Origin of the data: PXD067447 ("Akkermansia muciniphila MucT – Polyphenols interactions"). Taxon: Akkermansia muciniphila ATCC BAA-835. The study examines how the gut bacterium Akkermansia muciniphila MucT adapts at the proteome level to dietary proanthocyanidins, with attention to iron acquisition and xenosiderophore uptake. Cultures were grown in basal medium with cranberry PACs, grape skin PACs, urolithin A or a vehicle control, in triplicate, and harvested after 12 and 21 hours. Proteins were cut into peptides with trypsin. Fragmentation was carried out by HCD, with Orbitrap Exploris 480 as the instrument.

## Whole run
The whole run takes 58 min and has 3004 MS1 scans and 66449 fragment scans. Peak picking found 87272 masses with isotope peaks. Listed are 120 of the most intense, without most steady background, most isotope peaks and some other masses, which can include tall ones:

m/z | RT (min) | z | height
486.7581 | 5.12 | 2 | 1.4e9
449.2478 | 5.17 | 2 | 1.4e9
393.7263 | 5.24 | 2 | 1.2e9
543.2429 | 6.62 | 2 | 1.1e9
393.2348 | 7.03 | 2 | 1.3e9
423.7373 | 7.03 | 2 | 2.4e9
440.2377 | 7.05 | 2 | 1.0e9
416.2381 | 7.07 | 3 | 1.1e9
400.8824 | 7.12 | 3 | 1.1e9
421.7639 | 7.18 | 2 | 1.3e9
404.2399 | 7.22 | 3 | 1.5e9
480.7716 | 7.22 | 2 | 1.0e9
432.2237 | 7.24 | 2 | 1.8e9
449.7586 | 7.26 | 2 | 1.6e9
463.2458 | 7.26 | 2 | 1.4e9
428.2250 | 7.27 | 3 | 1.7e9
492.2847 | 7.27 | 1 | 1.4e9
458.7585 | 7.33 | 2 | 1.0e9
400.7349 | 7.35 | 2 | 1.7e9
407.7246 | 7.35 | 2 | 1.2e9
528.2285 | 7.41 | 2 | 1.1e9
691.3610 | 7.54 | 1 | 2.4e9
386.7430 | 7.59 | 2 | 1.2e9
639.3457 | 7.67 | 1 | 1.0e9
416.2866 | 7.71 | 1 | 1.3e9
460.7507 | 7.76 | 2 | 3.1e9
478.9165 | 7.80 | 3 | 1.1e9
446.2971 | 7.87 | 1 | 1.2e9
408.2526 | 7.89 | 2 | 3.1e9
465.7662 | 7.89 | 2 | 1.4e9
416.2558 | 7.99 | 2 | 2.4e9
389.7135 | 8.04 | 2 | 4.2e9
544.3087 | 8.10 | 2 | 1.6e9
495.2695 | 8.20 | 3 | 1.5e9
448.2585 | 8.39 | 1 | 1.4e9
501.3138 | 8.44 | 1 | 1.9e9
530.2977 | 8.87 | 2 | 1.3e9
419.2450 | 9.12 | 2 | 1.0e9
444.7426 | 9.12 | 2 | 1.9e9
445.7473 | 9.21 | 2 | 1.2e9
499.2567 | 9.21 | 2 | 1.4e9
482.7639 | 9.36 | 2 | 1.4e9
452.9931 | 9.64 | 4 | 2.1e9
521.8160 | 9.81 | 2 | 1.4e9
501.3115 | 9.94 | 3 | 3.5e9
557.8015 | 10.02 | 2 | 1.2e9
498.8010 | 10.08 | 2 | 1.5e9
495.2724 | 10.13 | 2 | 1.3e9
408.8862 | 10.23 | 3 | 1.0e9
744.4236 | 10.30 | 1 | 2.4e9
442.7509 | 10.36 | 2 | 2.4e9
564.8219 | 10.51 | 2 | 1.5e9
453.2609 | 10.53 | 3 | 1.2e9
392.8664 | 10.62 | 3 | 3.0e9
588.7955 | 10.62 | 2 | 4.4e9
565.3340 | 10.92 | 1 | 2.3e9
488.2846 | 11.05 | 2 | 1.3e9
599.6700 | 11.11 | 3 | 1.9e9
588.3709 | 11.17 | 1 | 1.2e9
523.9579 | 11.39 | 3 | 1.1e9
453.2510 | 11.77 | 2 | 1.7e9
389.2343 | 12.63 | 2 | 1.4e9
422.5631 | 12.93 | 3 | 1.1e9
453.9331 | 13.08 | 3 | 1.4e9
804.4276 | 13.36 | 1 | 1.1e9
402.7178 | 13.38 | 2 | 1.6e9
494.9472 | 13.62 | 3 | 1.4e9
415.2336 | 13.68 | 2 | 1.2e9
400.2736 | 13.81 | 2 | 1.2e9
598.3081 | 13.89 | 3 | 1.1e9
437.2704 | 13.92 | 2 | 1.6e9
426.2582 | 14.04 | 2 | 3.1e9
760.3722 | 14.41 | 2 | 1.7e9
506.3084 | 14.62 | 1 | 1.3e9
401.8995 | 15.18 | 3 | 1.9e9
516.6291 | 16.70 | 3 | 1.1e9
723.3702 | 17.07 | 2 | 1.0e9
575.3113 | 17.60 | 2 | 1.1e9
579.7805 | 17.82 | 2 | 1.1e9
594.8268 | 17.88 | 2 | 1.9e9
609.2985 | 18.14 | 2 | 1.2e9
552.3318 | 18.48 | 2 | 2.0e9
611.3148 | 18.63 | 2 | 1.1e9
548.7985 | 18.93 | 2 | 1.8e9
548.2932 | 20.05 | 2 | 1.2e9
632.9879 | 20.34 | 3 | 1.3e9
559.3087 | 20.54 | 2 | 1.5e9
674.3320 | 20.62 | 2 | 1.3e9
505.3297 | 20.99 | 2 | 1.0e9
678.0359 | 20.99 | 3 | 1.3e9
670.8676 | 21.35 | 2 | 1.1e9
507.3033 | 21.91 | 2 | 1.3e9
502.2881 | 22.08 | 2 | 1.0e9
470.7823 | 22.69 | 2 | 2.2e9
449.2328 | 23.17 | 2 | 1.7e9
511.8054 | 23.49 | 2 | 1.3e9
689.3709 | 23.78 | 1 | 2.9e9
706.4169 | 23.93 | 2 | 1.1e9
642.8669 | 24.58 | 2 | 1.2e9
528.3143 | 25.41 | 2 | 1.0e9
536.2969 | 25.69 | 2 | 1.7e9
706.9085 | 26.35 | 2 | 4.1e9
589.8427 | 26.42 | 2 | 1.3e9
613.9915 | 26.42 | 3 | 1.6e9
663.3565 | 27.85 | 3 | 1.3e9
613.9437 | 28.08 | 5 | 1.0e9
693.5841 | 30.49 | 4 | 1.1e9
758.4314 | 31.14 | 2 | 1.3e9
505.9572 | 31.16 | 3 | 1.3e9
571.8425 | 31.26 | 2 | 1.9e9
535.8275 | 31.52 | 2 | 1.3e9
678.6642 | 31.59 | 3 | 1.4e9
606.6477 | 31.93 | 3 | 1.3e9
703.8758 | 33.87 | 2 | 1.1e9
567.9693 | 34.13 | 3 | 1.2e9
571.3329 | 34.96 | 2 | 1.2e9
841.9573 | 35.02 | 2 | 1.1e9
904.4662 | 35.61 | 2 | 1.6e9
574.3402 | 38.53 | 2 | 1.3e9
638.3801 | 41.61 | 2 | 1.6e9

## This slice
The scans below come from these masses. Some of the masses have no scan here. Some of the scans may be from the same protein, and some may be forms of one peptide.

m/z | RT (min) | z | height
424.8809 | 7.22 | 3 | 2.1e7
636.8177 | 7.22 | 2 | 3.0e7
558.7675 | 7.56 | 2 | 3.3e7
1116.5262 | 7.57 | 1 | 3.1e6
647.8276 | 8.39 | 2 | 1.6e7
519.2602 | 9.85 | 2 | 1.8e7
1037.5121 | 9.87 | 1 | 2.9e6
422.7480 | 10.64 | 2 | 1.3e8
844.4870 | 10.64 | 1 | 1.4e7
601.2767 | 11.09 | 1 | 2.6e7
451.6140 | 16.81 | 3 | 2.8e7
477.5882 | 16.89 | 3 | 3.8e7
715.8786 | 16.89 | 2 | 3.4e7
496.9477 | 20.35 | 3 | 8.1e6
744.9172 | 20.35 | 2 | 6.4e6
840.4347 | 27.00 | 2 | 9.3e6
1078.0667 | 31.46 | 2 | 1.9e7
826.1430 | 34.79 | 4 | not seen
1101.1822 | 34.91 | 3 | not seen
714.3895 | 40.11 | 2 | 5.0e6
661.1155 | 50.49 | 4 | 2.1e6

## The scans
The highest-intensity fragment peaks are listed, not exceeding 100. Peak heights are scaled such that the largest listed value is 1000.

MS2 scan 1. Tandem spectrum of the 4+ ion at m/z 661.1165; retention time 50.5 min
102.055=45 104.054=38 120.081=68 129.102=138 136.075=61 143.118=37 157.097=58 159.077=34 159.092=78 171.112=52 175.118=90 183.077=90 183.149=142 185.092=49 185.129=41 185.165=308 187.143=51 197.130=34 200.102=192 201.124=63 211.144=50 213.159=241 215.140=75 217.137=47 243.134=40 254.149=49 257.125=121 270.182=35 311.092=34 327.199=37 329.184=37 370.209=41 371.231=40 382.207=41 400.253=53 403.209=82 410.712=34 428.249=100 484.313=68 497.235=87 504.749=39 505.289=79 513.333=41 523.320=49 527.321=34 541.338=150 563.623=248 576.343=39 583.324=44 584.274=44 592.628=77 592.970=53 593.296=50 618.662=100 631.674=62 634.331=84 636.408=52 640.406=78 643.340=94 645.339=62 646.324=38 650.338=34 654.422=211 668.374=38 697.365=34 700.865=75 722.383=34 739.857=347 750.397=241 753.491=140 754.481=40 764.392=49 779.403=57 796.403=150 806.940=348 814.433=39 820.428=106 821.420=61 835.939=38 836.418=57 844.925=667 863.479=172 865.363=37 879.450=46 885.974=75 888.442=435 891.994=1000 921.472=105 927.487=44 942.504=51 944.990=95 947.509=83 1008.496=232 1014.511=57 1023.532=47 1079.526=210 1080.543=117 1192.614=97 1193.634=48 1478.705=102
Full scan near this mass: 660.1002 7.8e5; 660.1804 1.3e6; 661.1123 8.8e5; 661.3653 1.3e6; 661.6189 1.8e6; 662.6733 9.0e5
Interpreted peaks: none
Sequences that fit: none found

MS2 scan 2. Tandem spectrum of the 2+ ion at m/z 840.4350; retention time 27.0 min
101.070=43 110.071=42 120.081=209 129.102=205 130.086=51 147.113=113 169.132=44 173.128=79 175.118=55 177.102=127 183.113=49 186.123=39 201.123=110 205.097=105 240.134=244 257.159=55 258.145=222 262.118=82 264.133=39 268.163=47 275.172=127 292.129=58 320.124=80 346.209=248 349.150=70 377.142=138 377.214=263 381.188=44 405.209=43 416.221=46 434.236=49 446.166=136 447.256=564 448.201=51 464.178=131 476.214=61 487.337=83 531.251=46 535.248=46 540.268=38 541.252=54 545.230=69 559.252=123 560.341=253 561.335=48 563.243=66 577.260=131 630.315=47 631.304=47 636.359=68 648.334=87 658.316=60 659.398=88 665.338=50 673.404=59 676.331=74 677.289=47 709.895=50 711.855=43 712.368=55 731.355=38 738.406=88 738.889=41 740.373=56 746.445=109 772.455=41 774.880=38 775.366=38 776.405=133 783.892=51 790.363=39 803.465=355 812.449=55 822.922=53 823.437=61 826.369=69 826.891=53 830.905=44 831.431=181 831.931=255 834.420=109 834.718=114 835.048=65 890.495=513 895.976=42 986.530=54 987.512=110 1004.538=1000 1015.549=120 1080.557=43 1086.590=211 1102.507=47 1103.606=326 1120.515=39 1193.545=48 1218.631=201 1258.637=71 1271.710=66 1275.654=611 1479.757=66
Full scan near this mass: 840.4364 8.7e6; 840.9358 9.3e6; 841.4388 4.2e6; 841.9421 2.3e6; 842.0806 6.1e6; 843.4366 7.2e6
Interpreted peaks: 147.11 y1 +K, 275.17 y2 +Q, 346.21 y3 +A, 447.26 y4 +T, 560.34 y5 +I, 746.45 y7 +SV, 803.47 y8 +G, 890.50 y9 +S, 1004.54 y10 +N, 1103.61 y11 +V, 1218.63 y12 +D, 1275.65 y13 +G, 1479.76 y15 +GF, 740.37 y15²⁺, 783.89 y16²⁺ +S, 201.12 b2 +LS, 258.15 b3 +G, 405.21 b4 +F, 577.26 b6 +GD, 676.33 b7 +V, 1120.52 b12, 129.10 y1-H2O, 130.09 y1-NH3, 257.16 y2-H2O, 986.53 y10-H2O, 987.51 y10-NH3, 1086.59 y11-NH3, 1258.64 y13-NH3, 774.88 y16-H2O²⁺, 183.11 b2-H2O, 240.13 b3-H2O, 559.25 b6-H2O, 658.32 b7-H2O, 1102.51 b12-H2O, 173.13 a2, 648.33 a7, 831.43 parent-H2O²⁺, 177.10 int. GF-CO, 205.10 int. GF, 262.12 int. GFG, 292.13 int. SGF, 320.12 int. FGD, 349.15 int. SGFG, 377.14 int. GFGD, 101.07 imm(Q), 120.08 imm(F), 831.93 parent-H2O²⁺ iso1
Sequences that fit:
#1 LSGFGDVNSGSVITAQK (almost certain, 99%)

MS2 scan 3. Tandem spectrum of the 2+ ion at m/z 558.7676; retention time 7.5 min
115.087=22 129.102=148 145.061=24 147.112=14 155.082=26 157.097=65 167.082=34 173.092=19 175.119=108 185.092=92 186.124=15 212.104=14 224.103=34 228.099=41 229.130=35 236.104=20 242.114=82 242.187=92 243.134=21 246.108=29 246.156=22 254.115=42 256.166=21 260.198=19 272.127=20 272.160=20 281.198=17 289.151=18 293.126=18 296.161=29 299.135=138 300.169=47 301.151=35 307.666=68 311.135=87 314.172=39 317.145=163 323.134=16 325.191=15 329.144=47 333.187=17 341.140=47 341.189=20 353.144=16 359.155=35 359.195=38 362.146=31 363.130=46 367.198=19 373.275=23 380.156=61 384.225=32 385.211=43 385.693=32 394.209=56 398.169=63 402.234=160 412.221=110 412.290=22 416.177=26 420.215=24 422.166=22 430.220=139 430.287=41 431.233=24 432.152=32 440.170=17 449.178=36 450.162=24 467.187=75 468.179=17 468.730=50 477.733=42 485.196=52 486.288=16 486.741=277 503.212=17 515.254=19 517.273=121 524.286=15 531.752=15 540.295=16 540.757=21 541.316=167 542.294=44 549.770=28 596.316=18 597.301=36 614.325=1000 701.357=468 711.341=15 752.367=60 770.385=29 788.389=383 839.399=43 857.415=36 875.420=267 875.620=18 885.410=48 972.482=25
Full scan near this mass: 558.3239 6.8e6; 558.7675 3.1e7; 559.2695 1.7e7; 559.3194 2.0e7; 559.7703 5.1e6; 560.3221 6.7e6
Interpreted peaks: 175.12 y1 +R, 246.16 y2 +A, 333.19 y3 +S, 420.22 y4 +S, 517.27 y5 +P, 614.33 y6 +P, 307.67 y6²⁺, 701.36 y7 +S, 788.39 y8 +S, 875.42 y9 +S, 972.48 y10 +P, 486.74 y10²⁺, 515.25 y11²⁺ +G, 145.06 b2 +SG, 242.11 b3 +P, 329.14 b4 +S, 416.18 b5 +S, 503.21 b6 +S, 229.13 y2-NH3, 596.32 y6-H2O, 597.30 y6-NH3, 770.39 y8-H2O, 385.69 y8-H2O²⁺, 857.42 y9-H2O, 477.73 y10-H2O²⁺, 224.10 b3-H2O, 311.14 b4-H2O, 398.17 b5-H2O, 485.20 b6-H2O, 301.15 a4, 155.08 int. GP, 157.10 int. PS-CO, 167.08 int. PS-H2O, 185.09 int. PS, 228.10 int. SSA-H2O, 246.11 int. SSA, 359.16 int. PSSS
Sequences that fit:
#1 SGPSSSPPSSAR (almost certain, 99%)

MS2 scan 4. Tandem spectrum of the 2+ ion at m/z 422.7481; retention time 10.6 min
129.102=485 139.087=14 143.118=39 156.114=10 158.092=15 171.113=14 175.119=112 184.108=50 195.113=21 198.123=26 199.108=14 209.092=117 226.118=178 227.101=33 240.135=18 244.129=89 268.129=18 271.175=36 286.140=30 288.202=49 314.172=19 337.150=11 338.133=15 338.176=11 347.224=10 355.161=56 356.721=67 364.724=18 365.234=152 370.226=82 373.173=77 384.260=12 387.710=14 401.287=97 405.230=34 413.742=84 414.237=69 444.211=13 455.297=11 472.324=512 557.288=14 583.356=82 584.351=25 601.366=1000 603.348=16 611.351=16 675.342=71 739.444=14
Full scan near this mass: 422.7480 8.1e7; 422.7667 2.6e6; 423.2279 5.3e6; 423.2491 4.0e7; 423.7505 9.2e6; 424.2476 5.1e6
Interpreted peaks: 175.12 y1 +R, 288.20 y2 +I, 401.29 y3 +L, 472.32 y4 +A, 601.37 y5 +E, 365.23 y6²⁺ +K, 244.13 b2 +DK, 373.17 b3 +E, 444.21 b4 +A, 557.29 b5 +L, 158.09 y1-NH3, 271.18 y2-NH3, 384.26 y3-NH3, 455.30 y4-NH3, 583.36 y5-H2O, 356.72 y6-NH3²⁺, 226.12 b2-H2O, 227.10 b2-NH3, 355.16 b3-H2O, 413.74 parent-H2O²⁺, 414.24 parent-NH3²⁺, 314.17 int. EAL
Sequences that fit:
#1 DKEALIR (almost certain, 99%)

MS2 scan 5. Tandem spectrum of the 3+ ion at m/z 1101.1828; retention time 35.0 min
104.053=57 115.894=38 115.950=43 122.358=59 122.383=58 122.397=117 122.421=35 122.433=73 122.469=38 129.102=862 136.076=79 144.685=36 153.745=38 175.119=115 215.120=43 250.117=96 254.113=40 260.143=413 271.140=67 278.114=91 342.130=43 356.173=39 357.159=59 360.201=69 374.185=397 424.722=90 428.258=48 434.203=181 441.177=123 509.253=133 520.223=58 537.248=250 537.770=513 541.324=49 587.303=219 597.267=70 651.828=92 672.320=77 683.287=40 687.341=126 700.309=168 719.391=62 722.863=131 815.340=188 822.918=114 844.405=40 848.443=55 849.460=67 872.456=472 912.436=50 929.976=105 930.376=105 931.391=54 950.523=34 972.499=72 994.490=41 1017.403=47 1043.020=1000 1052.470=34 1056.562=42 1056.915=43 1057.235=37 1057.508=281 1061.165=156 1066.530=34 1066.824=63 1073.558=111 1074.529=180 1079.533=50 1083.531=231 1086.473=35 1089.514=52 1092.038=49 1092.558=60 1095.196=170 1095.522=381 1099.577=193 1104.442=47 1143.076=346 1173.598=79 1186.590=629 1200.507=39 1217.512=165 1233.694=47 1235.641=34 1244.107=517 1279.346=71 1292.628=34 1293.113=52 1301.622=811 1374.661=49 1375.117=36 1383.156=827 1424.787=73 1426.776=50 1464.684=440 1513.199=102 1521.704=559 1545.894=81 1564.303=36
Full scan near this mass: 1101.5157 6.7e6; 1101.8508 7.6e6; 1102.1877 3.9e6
Interpreted peaks: 175.12 y1 +R, 719.39 y6, 360.20 y6²⁺, 848.44 y7 +E, 424.72 y7²⁺, 1074.53 y9 +PE, 537.77 y9²⁺, 1173.60 y10 +V, 587.30 y10²⁺, 651.83 y11²⁺ +E, 687.34 y12²⁺ +A, 722.86 y13²⁺ +A, 822.92 y15²⁺ +SL, 872.46 y16²⁺ +V, 929.98 y17²⁺ +D, 994.49 y18²⁺ +E, 1043.02 y19²⁺ +P, 1143.08 y21²⁺ +SL, 1186.59 y22²⁺ +S, 1244.11 y23²⁺ +D, 1301.62 y24²⁺ +D, 1383.16 y25²⁺ +Y, 1464.68 y26²⁺ +Y, 1521.70 y27²⁺ +N, 260.14 b2 +MK, 374.19 b3 +N, 537.25 b4 +Y, 700.31 b5 +Y, 815.34 b6 +D, 930.38 b7 +D, 1017.40 b8 +S, 1104.44 b9 +S, 1217.51 b10 +L, 1057.51 y9-NH3, 1292.63 y24-H2O²⁺, 1293.11 y24-NH3²⁺, 1513.20 y27-NH3²⁺, 356.17 b3-H2O, 357.16 b3-NH3, 520.22 b4-NH3, 683.29 b5-NH3, 1200.51 b10-NH3, 509.25 a4, 672.32 a5, 1095.20 parent-H2O³⁺, 1095.52 parent-NH3³⁺, 250.12 int. NY-CO, 278.11 int. NY, 342.13 int. PED, 441.18 int. NYY, 104.05 imm(M), 136.08 imm(Y)
Sequences that fit:
#1 MKNYYDDSSLPEDVSLAAEVPEEYGAPRR (almost certain, 99%)

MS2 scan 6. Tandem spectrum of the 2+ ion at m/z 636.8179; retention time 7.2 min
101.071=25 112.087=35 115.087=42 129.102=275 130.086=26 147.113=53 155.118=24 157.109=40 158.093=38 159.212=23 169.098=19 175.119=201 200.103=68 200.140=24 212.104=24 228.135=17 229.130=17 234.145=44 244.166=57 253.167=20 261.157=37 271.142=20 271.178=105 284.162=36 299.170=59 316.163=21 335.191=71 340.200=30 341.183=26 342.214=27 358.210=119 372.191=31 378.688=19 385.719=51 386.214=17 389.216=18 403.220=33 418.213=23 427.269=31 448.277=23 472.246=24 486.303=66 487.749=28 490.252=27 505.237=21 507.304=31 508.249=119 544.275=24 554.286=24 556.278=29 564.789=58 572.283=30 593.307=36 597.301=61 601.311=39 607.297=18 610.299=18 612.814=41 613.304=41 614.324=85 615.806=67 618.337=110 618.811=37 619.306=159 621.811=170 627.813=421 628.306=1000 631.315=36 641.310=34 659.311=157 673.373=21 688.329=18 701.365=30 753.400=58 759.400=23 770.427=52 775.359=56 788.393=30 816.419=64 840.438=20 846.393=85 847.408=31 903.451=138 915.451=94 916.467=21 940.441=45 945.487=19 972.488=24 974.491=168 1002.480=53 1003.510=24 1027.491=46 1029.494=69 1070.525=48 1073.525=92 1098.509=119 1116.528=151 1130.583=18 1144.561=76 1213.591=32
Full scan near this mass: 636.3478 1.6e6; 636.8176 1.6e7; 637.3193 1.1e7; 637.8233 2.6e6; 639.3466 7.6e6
Against scan 3, this peptide measures about 156.10 Da heavier. Recurring here: that scan's y1, y6, y7, y8 and y10. Moved by the same mass: that scan's b5 to 572.28 (b6 here), b6 to 659.31 (b7 here).
Interpreted peaks: 175.12 y1 +R, 614.32 y6, 701.37 y7 +S, 788.39 y8 +S, 972.49 y10 +PS, 1029.49 y11 +G, 1116.53 y12 +S, 572.28 b6, 659.31 b7 +S, 378.69 b8²⁺ +P, 940.44 b10 +PS, 1027.49 b11 +S, 1098.51 b12 +A, 157.11 y1-H2O, 158.09 y1-NH3, 229.13 y2-NH3, 316.16 y3-NH3, 597.30 y6-NH3, 641.31 b7-H2O, 418.21 b9-H2O²⁺, 505.24 b11-H2O²⁺, 631.32 a7, 1070.53 a12, 627.81 parent-H2O²⁺, 628.31 parent-NH3²⁺, 112.09 imm(R-NH3)
Sequences that fit:
#1 RSGPSSSPPSSAR (almost certain, 99%)
Looks chimeric with: AAGVASGSGEPNKK (2+), giving 147.11 y1, 200.10 b3, 299.17 b4, 486.30 y4, 759.40 y7, 816.42 y8, 903.45 y9, 974.49 y10, 1130.58 y12

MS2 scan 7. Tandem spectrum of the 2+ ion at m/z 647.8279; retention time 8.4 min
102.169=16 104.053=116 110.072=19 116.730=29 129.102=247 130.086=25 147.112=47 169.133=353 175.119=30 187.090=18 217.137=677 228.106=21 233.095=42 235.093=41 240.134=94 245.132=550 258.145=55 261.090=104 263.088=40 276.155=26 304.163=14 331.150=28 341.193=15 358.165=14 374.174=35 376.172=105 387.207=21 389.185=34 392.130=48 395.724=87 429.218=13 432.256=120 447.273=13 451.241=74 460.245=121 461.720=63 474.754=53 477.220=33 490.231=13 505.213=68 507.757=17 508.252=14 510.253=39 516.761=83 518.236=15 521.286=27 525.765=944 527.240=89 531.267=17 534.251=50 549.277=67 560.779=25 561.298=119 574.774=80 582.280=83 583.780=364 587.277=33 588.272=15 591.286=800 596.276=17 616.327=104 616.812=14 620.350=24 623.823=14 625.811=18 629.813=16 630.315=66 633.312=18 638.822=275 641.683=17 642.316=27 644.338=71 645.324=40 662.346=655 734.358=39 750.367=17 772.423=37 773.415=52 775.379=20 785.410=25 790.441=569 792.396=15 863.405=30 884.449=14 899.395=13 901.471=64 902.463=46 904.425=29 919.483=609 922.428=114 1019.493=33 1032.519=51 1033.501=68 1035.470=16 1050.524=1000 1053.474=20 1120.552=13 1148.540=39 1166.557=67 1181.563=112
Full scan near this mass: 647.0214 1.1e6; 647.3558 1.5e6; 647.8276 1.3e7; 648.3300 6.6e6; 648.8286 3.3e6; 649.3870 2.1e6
Interpreted peaks: 147.11 y1 +K, 276.16 y2 +E, 432.26 y3 +R, 561.30 y4 +E, 662.35 y5 +T, 790.44 y6 +K, 395.72 y6²⁺, 919.48 y7 +E, 460.25 y7²⁺, 1050.52 y8 +M, 525.77 y8²⁺, 1181.56 y9 +M, 591.29 y9²⁺, 245.13 b2 +LM, 376.17 b3 +M, 505.21 b4 +E, 633.31 b5 +K, 734.36 b6 +T, 863.41 b7 +E, 1019.49 b8 +R, 510.25 b8²⁺, 1148.54 b9 +E, 574.77 b9²⁺, 129.10 y1-H2O, 130.09 y1-NH3, 258.15 y2-H2O, 644.34 y5-H2O, 645.32 y5-NH3, 772.42 y6-H2O, 773.42 y6-NH3, 387.21 y6-NH3²⁺, 901.47 y7-H2O, 902.46 y7-NH3, 451.24 y7-H2O²⁺, 1032.52 y8-H2O, 1033.50 y8-NH3, 516.76 y8-H2O²⁺, 582.28 y9-H2O²⁺, 358.17 b3-H2O, 217.14 a2, 477.22 a4, 1120.55 a9, 638.82 parent-H2O²⁺, 233.10 int. ME-CO, 235.09 int. MM-CO, 261.09 int. ME, 263.09 int. MM, 389.19 int. MEK, 392.13 int. MME, 490.23 int. MEKT, 104.05 imm(M)
Sequences that fit:
#1 LMMEKTEREK (almost certain, 99%)

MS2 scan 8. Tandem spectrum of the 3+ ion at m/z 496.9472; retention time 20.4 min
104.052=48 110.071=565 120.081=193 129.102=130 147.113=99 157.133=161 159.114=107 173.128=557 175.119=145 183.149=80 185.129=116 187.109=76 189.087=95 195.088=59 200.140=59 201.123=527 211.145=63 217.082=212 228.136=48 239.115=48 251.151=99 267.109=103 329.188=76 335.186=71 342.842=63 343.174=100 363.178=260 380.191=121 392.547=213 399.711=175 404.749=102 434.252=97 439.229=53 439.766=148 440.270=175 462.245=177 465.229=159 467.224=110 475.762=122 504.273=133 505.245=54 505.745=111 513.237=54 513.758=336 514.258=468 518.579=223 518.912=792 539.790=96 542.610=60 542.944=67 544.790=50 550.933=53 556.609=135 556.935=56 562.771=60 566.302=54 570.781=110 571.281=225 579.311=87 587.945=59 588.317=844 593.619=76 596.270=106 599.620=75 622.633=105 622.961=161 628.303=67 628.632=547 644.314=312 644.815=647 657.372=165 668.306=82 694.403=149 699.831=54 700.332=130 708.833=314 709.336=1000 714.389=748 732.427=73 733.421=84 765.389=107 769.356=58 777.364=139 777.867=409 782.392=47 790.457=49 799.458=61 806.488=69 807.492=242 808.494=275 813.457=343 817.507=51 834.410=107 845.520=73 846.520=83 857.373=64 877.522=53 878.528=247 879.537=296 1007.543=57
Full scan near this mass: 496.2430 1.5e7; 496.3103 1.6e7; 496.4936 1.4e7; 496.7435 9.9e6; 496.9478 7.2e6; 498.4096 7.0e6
Interpreted peaks: 175.12 y1 +R, 657.37 y6, 329.19 y6²⁺, 714.39 y7 +G, 813.46 y8 +V, 475.76 y9²⁺ +H, 1007.54 y10 +G, 504.27 y10²⁺, 539.79 y11²⁺ +A, 588.32 y12²⁺ +P, 392.55 y12³⁺, 201.12 b2 +SL, 579.31 y12-H2O²⁺, 173.13 a2, 363.18 int. PAGH, 462.25 int. PAGHV, 110.07 imm(H)
Sequences that fit:
#1 SLLPAGHVGPGTVQR (almost certain, 99%)

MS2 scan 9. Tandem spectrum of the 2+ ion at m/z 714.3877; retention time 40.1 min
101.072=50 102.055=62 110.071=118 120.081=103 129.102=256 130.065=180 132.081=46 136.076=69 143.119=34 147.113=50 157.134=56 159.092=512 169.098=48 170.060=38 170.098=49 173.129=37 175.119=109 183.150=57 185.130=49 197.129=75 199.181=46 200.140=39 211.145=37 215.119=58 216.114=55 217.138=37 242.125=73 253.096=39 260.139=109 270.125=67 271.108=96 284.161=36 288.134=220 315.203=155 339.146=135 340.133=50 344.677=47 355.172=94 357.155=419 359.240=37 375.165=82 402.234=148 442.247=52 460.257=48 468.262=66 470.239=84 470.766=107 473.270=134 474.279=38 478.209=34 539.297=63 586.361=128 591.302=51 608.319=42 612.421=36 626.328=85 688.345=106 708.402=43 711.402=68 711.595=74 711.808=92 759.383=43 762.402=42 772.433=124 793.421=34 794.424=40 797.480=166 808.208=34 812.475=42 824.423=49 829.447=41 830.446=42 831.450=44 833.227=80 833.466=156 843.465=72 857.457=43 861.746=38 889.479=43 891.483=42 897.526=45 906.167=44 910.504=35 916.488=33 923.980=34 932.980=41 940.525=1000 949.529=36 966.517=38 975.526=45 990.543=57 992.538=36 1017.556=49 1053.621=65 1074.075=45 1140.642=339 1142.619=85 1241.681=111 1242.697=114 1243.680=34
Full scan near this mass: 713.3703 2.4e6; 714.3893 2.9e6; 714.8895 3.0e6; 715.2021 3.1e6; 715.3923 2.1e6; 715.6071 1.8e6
Interpreted peaks: 147.11 y1 +K, 315.20 y3 +PA, 402.23 y4 +S, 473.27 y5 +A, 586.36 y6 +L, 772.43 y7 +W, 843.47 y8 +A, 940.53 y9 +P, 470.77 y9²⁺, 1053.62 y10 +L, 1140.64 y11 +S, 1241.68 y12 +T, 288.13 b2 +WT, 375.17 b3 +S, 129.10 y1-H2O, 200.14 y2-H2O, 270.13 b2-H2O, 357.16 b3-H2O, 470.24 b4-H2O, 824.42 b7-H2O, 260.14 a2, 157.13 int. LA-CO, 169.10 int. PA, 183.15 int. LP-CO, 185.13 int. LA, 211.15 int. LP, 442.25 int. AWLA, 468.26 int. LPAW, 539.30 int. PAWLA, 626.33 int. PAWLAS, 159.09 imm(W)
Sequences that fit:
#1 WTSLPAWLASPAK (almost certain, 99%)

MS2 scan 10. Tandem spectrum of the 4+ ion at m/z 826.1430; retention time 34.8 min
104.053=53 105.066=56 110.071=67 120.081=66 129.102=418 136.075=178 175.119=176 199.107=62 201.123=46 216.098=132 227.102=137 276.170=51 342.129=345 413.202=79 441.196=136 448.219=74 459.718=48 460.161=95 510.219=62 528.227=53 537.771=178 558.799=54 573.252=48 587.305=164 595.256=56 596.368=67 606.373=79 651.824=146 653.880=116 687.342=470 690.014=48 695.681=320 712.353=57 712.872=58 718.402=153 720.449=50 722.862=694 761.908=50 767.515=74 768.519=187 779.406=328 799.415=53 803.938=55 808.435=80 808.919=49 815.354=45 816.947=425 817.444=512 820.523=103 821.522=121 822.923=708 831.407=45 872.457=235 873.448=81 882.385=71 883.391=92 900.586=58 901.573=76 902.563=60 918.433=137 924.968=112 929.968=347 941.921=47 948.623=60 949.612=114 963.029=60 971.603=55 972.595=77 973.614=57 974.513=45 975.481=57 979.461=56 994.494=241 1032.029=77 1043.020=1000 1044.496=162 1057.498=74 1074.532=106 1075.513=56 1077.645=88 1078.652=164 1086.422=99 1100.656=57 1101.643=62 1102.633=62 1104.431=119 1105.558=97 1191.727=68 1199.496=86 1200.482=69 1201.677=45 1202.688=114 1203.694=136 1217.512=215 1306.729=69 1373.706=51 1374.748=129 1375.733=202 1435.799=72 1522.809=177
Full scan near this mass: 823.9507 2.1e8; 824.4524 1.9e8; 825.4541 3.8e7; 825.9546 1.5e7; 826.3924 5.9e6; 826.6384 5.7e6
The same neutral mass as scan 5, in a different charge state and at about the same time. Recurring here: scan 5's y11²⁺, y12²⁺, y13²⁺, y15²⁺, y16²⁺, y17²⁺, y18²⁺ and y19²⁺.
Interpreted peaks: 175.12 y1 +R, 1074.53 y9, 537.77 y9²⁺, 587.31 y10²⁺ +V, 651.82 y11²⁺ +E, 687.34 y12²⁺ +A, 722.86 y13²⁺ +A, 779.41 y14²⁺ +L, 822.92 y15²⁺ +S, 872.46 y16²⁺ +V, 929.97 y17²⁺ +D, 994.49 y18²⁺ +E, 1043.02 y19²⁺ +P, 695.68 y19³⁺, 1057.50 y28³⁺, 1104.43 b9, 1217.51 b10 +L, 831.41 y7-NH3, 1086.42 b9-H2O, 1199.50 b10-H2O, 1200.48 b10-NH3, 199.11 int. PE-CO, 201.12 int. SL, 227.10 int. PE, 342.13 int. PED, 441.20 int. PEDV, 528.23 int. PEDVS, 104.05 imm(M), 136.08 imm(Y)
Sequences that fit:
#1 MKNYYDDSSLPEDVSLAAEVPEEYGAPRR (almost certain, 99%)

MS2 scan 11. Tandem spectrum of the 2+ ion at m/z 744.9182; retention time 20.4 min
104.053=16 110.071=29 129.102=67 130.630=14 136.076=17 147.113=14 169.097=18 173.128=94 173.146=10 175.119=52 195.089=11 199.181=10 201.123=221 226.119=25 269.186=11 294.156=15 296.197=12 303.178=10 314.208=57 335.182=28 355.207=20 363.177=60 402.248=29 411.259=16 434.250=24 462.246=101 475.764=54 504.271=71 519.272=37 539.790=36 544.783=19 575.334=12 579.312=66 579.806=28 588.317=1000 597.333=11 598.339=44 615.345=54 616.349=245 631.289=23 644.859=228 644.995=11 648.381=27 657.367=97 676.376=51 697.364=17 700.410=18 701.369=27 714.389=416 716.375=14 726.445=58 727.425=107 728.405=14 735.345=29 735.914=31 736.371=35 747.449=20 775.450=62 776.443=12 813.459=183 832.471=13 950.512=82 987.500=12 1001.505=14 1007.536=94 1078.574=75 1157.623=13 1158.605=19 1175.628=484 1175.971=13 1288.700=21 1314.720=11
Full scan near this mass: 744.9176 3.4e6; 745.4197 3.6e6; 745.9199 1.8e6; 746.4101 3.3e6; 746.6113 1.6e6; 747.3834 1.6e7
Same neutral mass as scan 8, at another charge and at about the same time. Recurring here: that scan's y6, y7, y8, y9²⁺, y10, y10²⁺, y11²⁺ and y12²⁺.
Interpreted peaks: 175.12 y1 +R, 303.18 y2 +Q, 402.25 y3 +V, 657.37 y6 +PGT, 714.39 y7 +G, 813.46 y8 +V, 950.51 y9 +H, 475.76 y9²⁺, 1007.54 y10 +G, 504.27 y10²⁺, 1078.57 y11 +A, 539.79 y11²⁺, 1175.63 y12 +P, 588.32 y12²⁺, 1288.70 y13 +L, 644.86 y13²⁺, 201.12 b2 +SL, 314.21 b3 +L, 411.26 b4 +P, 676.38 b7 +AGH, 775.45 b8 +V, 832.47 b9 +G, 1314.72 b14, 697.36 y7-NH3, 1157.62 y12-H2O, 1158.61 y12-NH3, 579.31 y12-H2O²⁺, 579.81 y12-NH3²⁺, 296.20 b3-H2O, 173.13 a2, 648.38 a7, 747.45 a8, 735.91 parent-H2O²⁺, 169.10 int. PA, 195.09 int. GH, 226.12 int. PAG, 294.16 int. GHV, 363.18 int. PAGH, 462.25 int. PAGHV, 110.07 imm(H)
Sequences that fit:
#1 SLLPAGHVGPGTVQR (almost certain, 99%)

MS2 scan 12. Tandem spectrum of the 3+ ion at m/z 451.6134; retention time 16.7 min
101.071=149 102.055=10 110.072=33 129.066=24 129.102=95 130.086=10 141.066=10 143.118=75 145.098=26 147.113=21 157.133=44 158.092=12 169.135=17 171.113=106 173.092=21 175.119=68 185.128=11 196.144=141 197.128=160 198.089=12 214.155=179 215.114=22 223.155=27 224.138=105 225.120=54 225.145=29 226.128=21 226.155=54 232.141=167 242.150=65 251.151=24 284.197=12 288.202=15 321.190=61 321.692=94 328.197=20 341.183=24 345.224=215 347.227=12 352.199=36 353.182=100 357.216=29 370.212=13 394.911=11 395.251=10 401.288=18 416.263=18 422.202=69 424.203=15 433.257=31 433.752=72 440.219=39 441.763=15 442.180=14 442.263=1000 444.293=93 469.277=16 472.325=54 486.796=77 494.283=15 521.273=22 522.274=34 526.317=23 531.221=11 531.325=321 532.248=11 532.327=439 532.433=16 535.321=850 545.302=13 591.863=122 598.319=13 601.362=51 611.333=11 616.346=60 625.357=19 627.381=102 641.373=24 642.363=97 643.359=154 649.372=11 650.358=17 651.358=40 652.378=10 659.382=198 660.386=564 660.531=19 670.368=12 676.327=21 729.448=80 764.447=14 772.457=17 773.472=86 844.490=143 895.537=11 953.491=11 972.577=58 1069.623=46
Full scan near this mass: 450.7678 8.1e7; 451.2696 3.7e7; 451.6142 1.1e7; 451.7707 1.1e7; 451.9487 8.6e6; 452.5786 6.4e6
Compared with scan 4, the neutral mass is about 508.34 Da heavier. Recurring here: scan 4's y1, y2, y3, y4 and y5.
Interpreted peaks: 175.12 y1 +R, 288.20 y2 +I, 401.29 y3 +L, 472.33 y4 +A, 601.36 y5 +E, 844.49 y7 +DK, 972.58 y8 +K, 486.80 y8²⁺, 1069.62 y9 +P, 535.32 y9²⁺, 357.22 y9³⁺, 591.86 y10²⁺ +I, 394.91 y10³⁺, 627.38 y11²⁺ +A, 171.11 b2 +VA, 284.20 b3 +I, 158.09 y1-NH3, 526.32 y9-H2O²⁺, 143.12 a2, 341.18 int. PKD, 442.26 int. KEAL, 469.28 int. PKDK, 598.32 int. PKDKE, 102.06 imm(E)
Sequences that fit:
#1 VAIPKDKEALIR (almost certain, 99%)

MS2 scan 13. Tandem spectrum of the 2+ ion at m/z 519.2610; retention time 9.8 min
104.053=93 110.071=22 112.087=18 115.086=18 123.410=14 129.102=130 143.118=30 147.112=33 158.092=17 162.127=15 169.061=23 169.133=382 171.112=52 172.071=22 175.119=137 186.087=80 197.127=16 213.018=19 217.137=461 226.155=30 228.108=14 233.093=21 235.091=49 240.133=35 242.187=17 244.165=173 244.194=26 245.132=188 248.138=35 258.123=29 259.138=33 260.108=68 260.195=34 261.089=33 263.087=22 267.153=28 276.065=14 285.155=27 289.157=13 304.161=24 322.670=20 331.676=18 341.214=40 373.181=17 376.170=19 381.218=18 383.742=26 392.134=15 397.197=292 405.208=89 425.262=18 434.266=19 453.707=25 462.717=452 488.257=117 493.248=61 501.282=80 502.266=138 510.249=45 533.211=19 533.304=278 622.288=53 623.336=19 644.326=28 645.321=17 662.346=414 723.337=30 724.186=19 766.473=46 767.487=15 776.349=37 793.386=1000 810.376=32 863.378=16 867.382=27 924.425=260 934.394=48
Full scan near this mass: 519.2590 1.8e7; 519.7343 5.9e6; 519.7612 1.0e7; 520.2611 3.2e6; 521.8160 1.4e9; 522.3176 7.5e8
Relative to scan 7, this peptide measures about 257.13 Da lighter. Shared peaks include that scan's b2 and b3. Moved by the same mass, divided by the ion's charge: scan 7's y3 to 175.12 (y1 here), y4 to 304.16 (y2 here), y5 to 405.21 (y3 here), y6 to 533.30 (y4 here), y6²⁺ to 267.15 (y4²⁺ here).
Interpreted peaks: 175.12 y1 +R, 304.16 y2 +E, 405.21 y3 +T, 533.30 y4 +K, 267.15 y4²⁺, 662.35 y5 +E, 331.68 y5²⁺, 793.39 y6 +M, 397.20 y6²⁺, 924.43 y7 +M, 462.72 y7²⁺, 245.13 b2 +LM, 376.17 b3 +M, 158.09 y1-NH3, 645.32 y5-NH3, 322.67 y5-H2O²⁺, 453.71 y7-H2O²⁺, 217.14 a2, 510.25 parent-H2O²⁺, 233.09 int. ME-CO, 235.09 int. MM-CO, 261.09 int. ME, 263.09 int. MM, 104.05 imm(M), 112.09 imm(R-NH3)
Sequences that fit:
#1 LMMEKTER (almost certain, 99%)

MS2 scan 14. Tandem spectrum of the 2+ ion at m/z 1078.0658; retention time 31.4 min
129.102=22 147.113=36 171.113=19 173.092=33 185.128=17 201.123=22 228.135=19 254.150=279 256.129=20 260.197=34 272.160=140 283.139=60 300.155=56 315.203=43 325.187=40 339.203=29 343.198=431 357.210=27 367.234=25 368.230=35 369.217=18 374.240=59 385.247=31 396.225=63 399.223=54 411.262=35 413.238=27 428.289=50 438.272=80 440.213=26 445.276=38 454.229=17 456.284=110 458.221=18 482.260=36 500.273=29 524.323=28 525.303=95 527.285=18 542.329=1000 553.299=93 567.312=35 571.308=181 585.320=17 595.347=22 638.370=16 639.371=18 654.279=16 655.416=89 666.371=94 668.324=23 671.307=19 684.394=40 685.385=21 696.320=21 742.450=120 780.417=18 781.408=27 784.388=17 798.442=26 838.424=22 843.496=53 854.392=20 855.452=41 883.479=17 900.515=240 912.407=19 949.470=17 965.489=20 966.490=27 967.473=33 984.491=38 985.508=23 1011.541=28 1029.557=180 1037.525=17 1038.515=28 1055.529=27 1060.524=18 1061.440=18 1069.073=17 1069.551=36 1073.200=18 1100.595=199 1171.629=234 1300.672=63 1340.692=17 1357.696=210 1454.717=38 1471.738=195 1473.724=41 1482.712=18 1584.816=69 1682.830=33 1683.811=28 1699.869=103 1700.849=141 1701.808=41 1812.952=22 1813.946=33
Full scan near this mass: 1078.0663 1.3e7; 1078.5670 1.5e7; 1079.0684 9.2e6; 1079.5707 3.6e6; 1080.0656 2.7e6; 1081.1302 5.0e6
Interpreted peaks: 147.11 y1 +K, 260.20 y2 +L, 374.24 y3 +N, 445.28 y4 +A, 542.33 y5 +P, 655.42 y6 +L, 742.45 y7 +S, 843.50 y8 +T, 900.52 y9 +G, 1029.56 y10 +E, 1100.60 y11 +A, 1171.63 y12 +A, 1300.67 y13 +E, 1357.70 y14 +G, 1471.74 y15 +N, 1584.82 y16 +L, 173.09 b2 +AT, 272.16 b3 +V, 343.20 b4 +A, 456.28 b5 +I, 571.31 b6 +D, 684.39 b7 +L, 798.44 b8 +N, 855.45 b9 +G, 984.49 b10 +E, 1055.53 b11 +A, 129.10 y1-H2O, 357.21 y3-NH3, 525.30 y5-NH3, 1011.54 y10-H2O, 1454.72 y15-NH3, 1682.83 y17-NH3, 254.15 b3-H2O, 325.19 b4-H2O, 438.27 b5-H2O, 553.30 b6-H2O, 781.41 b8-NH3, 838.42 b9-NH3, 966.49 b10-H2O, 967.47 b10-NH3, 1037.53 b11-H2O, 1038.52 b11-NH3, 1482.71 b16-H2O, 315.20 a4, 428.29 a5, 1069.55 parent-NH3²⁺, 171.11 int. VA, 185.13 int. AI, 201.12 int. TV, 228.14 int. LN, 283.14 int. PAN, 300.16 int. AID, 385.25 int. TVAI, 396.23 int. LPAN, 399.22 int. VAID, 413.24 int. AIDL
Sequences that fit:
#1 ATVAIDLNGEAAEGTSLPANLK (almost certain, 99%)

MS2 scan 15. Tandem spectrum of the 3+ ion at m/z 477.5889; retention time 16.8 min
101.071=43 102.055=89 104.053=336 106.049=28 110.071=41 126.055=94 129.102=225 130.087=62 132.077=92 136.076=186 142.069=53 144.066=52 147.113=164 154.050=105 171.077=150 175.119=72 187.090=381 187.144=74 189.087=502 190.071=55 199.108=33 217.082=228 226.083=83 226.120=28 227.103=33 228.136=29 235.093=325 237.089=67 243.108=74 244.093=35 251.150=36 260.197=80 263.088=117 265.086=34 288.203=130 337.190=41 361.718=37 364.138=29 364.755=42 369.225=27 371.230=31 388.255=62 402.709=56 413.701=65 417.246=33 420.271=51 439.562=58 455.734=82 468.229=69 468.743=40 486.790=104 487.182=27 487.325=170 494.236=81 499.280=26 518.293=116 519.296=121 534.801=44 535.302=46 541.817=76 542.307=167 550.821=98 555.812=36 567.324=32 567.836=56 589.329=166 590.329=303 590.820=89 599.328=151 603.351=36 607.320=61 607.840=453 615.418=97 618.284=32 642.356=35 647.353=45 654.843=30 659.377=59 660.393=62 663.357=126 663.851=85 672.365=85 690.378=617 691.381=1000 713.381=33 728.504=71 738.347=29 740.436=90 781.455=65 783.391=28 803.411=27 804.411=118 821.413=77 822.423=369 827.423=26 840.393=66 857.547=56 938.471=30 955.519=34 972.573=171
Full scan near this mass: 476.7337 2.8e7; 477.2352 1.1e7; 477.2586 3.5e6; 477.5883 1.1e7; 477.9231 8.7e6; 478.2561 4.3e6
Interpreted peaks: 147.11 y1 +K, 260.20 y2 +I, 388.26 y3 +Q, 487.33 y4 +V, 615.42 y5 +K, 728.50 y6 +L, 364.76 y6²⁺, 857.55 y7 +E, 972.57 y8 +D, 486.79 y8²⁺, 550.82 y9²⁺ +Q, 607.84 y10²⁺ +N, 672.37 y11²⁺ +E, 217.08 b2 +SE, 129.10 y1-H2O, 130.09 y1-NH3, 371.23 y3-NH3, 420.27 y7-H2O²⁺, 541.82 y9-H2O²⁺, 542.31 y9-NH3²⁺, 599.33 y10-NH3²⁺, 663.36 y11-H2O²⁺, 663.85 y11-NH3²⁺, 189.09 a2, 487.18 int. ENQD, 101.07 imm(Q), 102.06 imm(E)
Sequences that fit:
#1 SENQDELKVQIK (almost certain, 99%)
Looks chimeric with: MMTATEIR (2+), giving 175.12 y1, 263.09 b2, 288.20 y2, 364.14 b3, 417.25 y3, 518.29 y4, 589.33 y5, 690.38 y6, 821.41 y7

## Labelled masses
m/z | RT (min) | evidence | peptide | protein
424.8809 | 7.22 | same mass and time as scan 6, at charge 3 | RSGPSSSPPSSAR | Uncharacterized protein (B2UPS1)
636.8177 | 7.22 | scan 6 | RSGPSSSPPSSAR | Uncharacterized protein (B2UPS1)
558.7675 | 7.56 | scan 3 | SGPSSSPPSSAR | Uncharacterized protein (B2UPS1)
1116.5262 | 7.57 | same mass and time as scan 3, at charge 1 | SGPSSSPPSSAR | Uncharacterized protein (B2UPS1)
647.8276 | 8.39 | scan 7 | LMMEKTEREK | Uncharacterized protein (B2UPS1)
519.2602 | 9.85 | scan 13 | LMMEKTER | Uncharacterized protein (B2UPS1)
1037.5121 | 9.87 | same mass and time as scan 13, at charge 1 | LMMEKTER | Uncharacterized protein (B2UPS1)
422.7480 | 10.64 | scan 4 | DKEALIR | Uncharacterized protein (B2UPS1)
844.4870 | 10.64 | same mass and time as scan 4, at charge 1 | DKEALIR | Uncharacterized protein (B2UPS1)
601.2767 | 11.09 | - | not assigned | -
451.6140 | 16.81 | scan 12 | VAIPKDKEALIR | Uncharacterized protein (B2UPS1)
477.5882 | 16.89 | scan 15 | SENQDELKVQIK | Uncharacterized protein (B2UPS1)
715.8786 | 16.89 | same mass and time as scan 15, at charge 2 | SENQDELKVQIK | Uncharacterized protein (B2UPS1)
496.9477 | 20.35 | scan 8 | SLLPAGHVGPGTVQR | Transposase IS200-like domain-containing protein (B2UP89)
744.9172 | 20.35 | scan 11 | SLLPAGHVGPGTVQR | Transposase IS200-like domain-containing protein (B2UP89)
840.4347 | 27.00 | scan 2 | LSGFGDVNSGSVITAQK | PEP-CTERM protein-sorting domain-containing protein (B2URK6)
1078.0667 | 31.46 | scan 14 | ATVAIDLNGEAAEGTSLPANLK | PEP-CTERM protein-sorting domain-containing protein (B2URK6)
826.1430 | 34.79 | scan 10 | MKNYYDDSSLPEDVSLAAEVPEEYGAPRR | Uncharacterized protein (B2UPS1)
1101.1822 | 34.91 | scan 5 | MKNYYDDSSLPEDVSLAAEVPEEYGAPRR | Uncharacterized protein (B2UPS1)
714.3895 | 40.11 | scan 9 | WTSLPAWLASPAK | Transposase IS200-like domain-containing protein (B2UP89)
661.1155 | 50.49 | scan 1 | not assigned | -

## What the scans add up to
- Scans 2 and 14: 2 peptides of PEP-CTERM protein-sorting domain-containing protein (Amuc_1266, B2URK6). These scans cover residues 3-41 of its 220 residues.
- Scans 3, 4, 5, 6, 7, 10, 12, 13 and 15: 8 peptides of Uncharacterized protein (Amuc_2141, B2UPS1). These scans cover residues 2-13, 44-65 and 117-157 of its 162 residues.
- Scans 8, 9 and 11: 2 peptides of Transposase IS200-like domain-containing protein (Amuc_2050, B2UP89). These scans cover residues 143-155 and 198-212 of its 336 residues.